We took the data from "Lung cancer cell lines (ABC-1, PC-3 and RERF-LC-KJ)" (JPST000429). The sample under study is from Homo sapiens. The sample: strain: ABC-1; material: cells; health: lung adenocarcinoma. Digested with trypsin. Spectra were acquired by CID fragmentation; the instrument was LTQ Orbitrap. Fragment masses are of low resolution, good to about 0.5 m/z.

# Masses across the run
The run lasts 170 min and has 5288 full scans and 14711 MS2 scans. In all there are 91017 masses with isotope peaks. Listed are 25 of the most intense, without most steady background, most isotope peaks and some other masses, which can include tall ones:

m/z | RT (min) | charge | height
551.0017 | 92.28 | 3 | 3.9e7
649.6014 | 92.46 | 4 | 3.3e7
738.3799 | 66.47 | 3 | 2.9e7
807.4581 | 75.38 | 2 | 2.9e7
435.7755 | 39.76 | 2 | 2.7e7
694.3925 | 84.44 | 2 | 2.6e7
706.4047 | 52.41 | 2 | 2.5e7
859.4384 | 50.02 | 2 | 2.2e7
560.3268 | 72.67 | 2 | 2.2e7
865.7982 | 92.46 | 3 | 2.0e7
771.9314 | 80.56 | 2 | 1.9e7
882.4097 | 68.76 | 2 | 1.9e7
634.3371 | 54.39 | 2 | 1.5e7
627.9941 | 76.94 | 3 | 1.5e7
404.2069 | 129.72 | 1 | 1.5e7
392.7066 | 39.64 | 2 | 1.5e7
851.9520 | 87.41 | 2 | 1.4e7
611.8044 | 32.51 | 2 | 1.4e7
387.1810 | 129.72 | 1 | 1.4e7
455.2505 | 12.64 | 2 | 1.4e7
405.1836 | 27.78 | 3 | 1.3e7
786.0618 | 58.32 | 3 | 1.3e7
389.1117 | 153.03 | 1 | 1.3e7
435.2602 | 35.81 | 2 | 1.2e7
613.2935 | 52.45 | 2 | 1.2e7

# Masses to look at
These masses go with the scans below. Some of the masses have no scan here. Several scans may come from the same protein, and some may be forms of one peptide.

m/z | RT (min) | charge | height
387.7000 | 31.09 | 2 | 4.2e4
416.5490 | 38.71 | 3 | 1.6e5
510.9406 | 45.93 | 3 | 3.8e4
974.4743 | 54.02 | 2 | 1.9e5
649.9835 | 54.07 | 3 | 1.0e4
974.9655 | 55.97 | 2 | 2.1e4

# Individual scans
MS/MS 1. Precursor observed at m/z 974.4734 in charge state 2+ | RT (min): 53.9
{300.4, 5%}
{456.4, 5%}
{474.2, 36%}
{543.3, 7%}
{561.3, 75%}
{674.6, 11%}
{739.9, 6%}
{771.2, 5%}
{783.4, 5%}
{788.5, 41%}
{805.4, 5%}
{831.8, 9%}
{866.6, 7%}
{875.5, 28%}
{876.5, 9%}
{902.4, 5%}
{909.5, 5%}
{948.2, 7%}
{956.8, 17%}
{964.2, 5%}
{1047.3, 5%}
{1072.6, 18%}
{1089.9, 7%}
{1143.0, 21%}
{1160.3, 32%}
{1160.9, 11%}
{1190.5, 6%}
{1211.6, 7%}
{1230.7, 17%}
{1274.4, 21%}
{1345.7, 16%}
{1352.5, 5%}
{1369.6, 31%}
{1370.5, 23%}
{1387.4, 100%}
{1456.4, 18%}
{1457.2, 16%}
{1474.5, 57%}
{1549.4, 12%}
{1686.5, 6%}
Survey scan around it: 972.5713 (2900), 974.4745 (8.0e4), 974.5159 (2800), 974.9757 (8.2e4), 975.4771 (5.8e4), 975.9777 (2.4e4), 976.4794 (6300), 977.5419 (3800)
Proposed peptide: VVAEGFDSANGINISPDDK, 99%
Fragment ions: 456.4: b5; 474.2: y4; 543.3: y5-H2O; 561.3: y5; 674.6: y6; 771.2: y7-NH3; 788.5: y7; 805.4: b8; 866.6: y17-H2O++; 875.5: y17++; 1047.3: b11; 1072.6: y10; 1160.9: b12; 1230.7: y12; 1274.4: b13; 1345.7: y13; 1369.6: b14-H2O; 1370.5: b14-H2O iso1; 1387.4: b14; 1474.5: b15

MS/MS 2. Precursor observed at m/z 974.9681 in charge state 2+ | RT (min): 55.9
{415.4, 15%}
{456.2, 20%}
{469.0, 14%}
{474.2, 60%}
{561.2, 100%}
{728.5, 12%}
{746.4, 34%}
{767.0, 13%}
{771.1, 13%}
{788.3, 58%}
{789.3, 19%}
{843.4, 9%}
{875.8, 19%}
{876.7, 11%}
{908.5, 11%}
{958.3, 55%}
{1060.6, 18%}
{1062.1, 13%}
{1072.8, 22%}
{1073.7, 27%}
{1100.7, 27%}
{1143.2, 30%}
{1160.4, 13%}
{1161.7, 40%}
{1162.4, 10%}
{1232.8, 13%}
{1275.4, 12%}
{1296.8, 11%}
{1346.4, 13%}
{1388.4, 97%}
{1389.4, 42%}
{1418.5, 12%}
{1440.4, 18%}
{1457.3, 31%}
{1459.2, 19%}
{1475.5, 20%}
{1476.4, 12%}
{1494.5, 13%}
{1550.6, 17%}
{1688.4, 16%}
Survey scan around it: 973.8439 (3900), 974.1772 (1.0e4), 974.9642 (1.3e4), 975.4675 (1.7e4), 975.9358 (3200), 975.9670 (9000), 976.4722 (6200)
Compared with scan 1, the neutral mass is about 0.99 Da heavier. Recurring here: that scan's b5, y4, y5, y7 and y17++.
Proposed peptide: VVAEGFDSAN[Deamidated]GINISPDDK, 98%
Fragment ions: 456.2: b5; 474.2: y4; 561.2: y5; 767.0: y15-H2O++; 788.3: y7; 789.3: y7 iso1; 875.8: y17++; 958.3: y9; 1073.7: y10; 1161.7: b12; 1275.4: b13; 1346.4: y13; 1388.4: b14; 1389.4: b14 iso1; 1475.5: b15 or y14-H2O; 1550.6: y15

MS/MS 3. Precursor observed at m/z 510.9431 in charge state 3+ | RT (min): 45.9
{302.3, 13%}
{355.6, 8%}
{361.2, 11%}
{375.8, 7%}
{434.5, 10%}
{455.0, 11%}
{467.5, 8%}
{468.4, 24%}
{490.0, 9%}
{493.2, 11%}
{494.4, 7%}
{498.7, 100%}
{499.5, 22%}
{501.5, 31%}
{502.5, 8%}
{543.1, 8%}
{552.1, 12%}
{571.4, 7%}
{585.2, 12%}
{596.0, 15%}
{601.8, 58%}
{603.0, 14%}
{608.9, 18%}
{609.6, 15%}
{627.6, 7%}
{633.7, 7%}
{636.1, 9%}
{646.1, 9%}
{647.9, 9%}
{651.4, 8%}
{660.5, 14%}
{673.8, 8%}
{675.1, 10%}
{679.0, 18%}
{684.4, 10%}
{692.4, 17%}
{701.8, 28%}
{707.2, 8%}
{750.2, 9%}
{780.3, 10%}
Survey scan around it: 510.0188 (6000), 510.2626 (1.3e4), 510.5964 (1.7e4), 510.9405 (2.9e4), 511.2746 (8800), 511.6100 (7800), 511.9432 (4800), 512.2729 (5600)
Proposed peptide: GRFHPGFETLELK, 40%
Fragment ions: 302.3: y5++; 361.2: b3

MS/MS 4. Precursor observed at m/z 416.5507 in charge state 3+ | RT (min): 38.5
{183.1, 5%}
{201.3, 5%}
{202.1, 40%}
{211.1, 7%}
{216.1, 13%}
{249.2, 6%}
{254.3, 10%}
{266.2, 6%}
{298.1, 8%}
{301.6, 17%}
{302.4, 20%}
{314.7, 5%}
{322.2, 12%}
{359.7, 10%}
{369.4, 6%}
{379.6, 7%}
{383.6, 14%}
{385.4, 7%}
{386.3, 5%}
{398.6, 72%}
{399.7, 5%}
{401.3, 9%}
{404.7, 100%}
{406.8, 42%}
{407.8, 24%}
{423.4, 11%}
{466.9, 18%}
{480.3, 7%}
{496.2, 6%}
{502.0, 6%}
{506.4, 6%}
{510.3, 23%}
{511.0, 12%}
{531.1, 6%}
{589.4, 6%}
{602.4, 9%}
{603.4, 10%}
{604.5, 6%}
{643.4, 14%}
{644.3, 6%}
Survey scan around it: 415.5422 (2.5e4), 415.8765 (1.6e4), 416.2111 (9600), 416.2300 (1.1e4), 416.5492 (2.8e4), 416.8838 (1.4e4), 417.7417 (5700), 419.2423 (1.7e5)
Proposed peptide: SQEGDSISVIGR, 35%
Fragment ions: 216.1: b2; 266.2: y5++

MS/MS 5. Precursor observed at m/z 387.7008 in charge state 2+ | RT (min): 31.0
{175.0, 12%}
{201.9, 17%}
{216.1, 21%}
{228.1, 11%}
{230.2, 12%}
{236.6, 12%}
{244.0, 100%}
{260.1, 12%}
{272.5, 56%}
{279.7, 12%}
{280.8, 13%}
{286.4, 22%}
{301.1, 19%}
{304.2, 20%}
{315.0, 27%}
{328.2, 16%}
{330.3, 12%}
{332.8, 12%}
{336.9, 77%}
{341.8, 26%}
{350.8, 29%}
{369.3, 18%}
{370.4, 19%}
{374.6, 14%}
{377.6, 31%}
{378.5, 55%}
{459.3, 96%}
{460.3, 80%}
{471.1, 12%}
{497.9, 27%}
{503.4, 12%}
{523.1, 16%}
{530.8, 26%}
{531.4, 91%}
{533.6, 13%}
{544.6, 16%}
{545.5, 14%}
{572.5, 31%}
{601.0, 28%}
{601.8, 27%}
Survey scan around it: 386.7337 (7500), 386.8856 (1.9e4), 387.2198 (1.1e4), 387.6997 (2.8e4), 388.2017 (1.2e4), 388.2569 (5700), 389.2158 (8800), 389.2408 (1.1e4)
Proposed peptide: unidentified

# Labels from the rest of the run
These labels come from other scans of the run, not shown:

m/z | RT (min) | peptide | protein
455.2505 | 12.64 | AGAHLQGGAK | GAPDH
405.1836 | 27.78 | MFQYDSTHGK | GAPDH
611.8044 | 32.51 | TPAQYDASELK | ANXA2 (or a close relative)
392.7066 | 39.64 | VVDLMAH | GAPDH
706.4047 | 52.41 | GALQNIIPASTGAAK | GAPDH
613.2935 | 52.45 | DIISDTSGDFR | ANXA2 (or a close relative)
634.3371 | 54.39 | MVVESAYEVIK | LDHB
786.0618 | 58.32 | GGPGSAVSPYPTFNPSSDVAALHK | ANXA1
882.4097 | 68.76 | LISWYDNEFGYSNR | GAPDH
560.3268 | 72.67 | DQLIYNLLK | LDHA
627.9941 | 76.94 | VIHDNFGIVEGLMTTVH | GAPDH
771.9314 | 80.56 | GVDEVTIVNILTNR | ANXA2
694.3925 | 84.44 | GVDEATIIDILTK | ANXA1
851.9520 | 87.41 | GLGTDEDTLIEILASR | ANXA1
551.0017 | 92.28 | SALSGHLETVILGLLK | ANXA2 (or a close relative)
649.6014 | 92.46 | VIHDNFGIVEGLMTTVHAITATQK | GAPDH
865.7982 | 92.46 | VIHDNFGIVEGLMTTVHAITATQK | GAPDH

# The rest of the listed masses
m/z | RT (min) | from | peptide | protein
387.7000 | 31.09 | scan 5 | not assigned | -
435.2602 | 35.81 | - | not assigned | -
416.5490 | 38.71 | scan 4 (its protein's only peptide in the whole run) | SQEGDSISVIGR (only a guess) | CPD, if the peptide is right (rests on one peptide)
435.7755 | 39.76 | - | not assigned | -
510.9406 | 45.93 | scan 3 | GRFHPGFETLELK (only a guess) | -
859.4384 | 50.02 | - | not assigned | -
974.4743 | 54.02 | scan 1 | VVAEGFDSANGINISPDDK | PON2
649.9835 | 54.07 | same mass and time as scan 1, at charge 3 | VVAEGFDSANGINISPDDK | PON2
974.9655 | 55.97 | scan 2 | VVAEGFDSAN[Deamidated]GINISPDDK | PON2
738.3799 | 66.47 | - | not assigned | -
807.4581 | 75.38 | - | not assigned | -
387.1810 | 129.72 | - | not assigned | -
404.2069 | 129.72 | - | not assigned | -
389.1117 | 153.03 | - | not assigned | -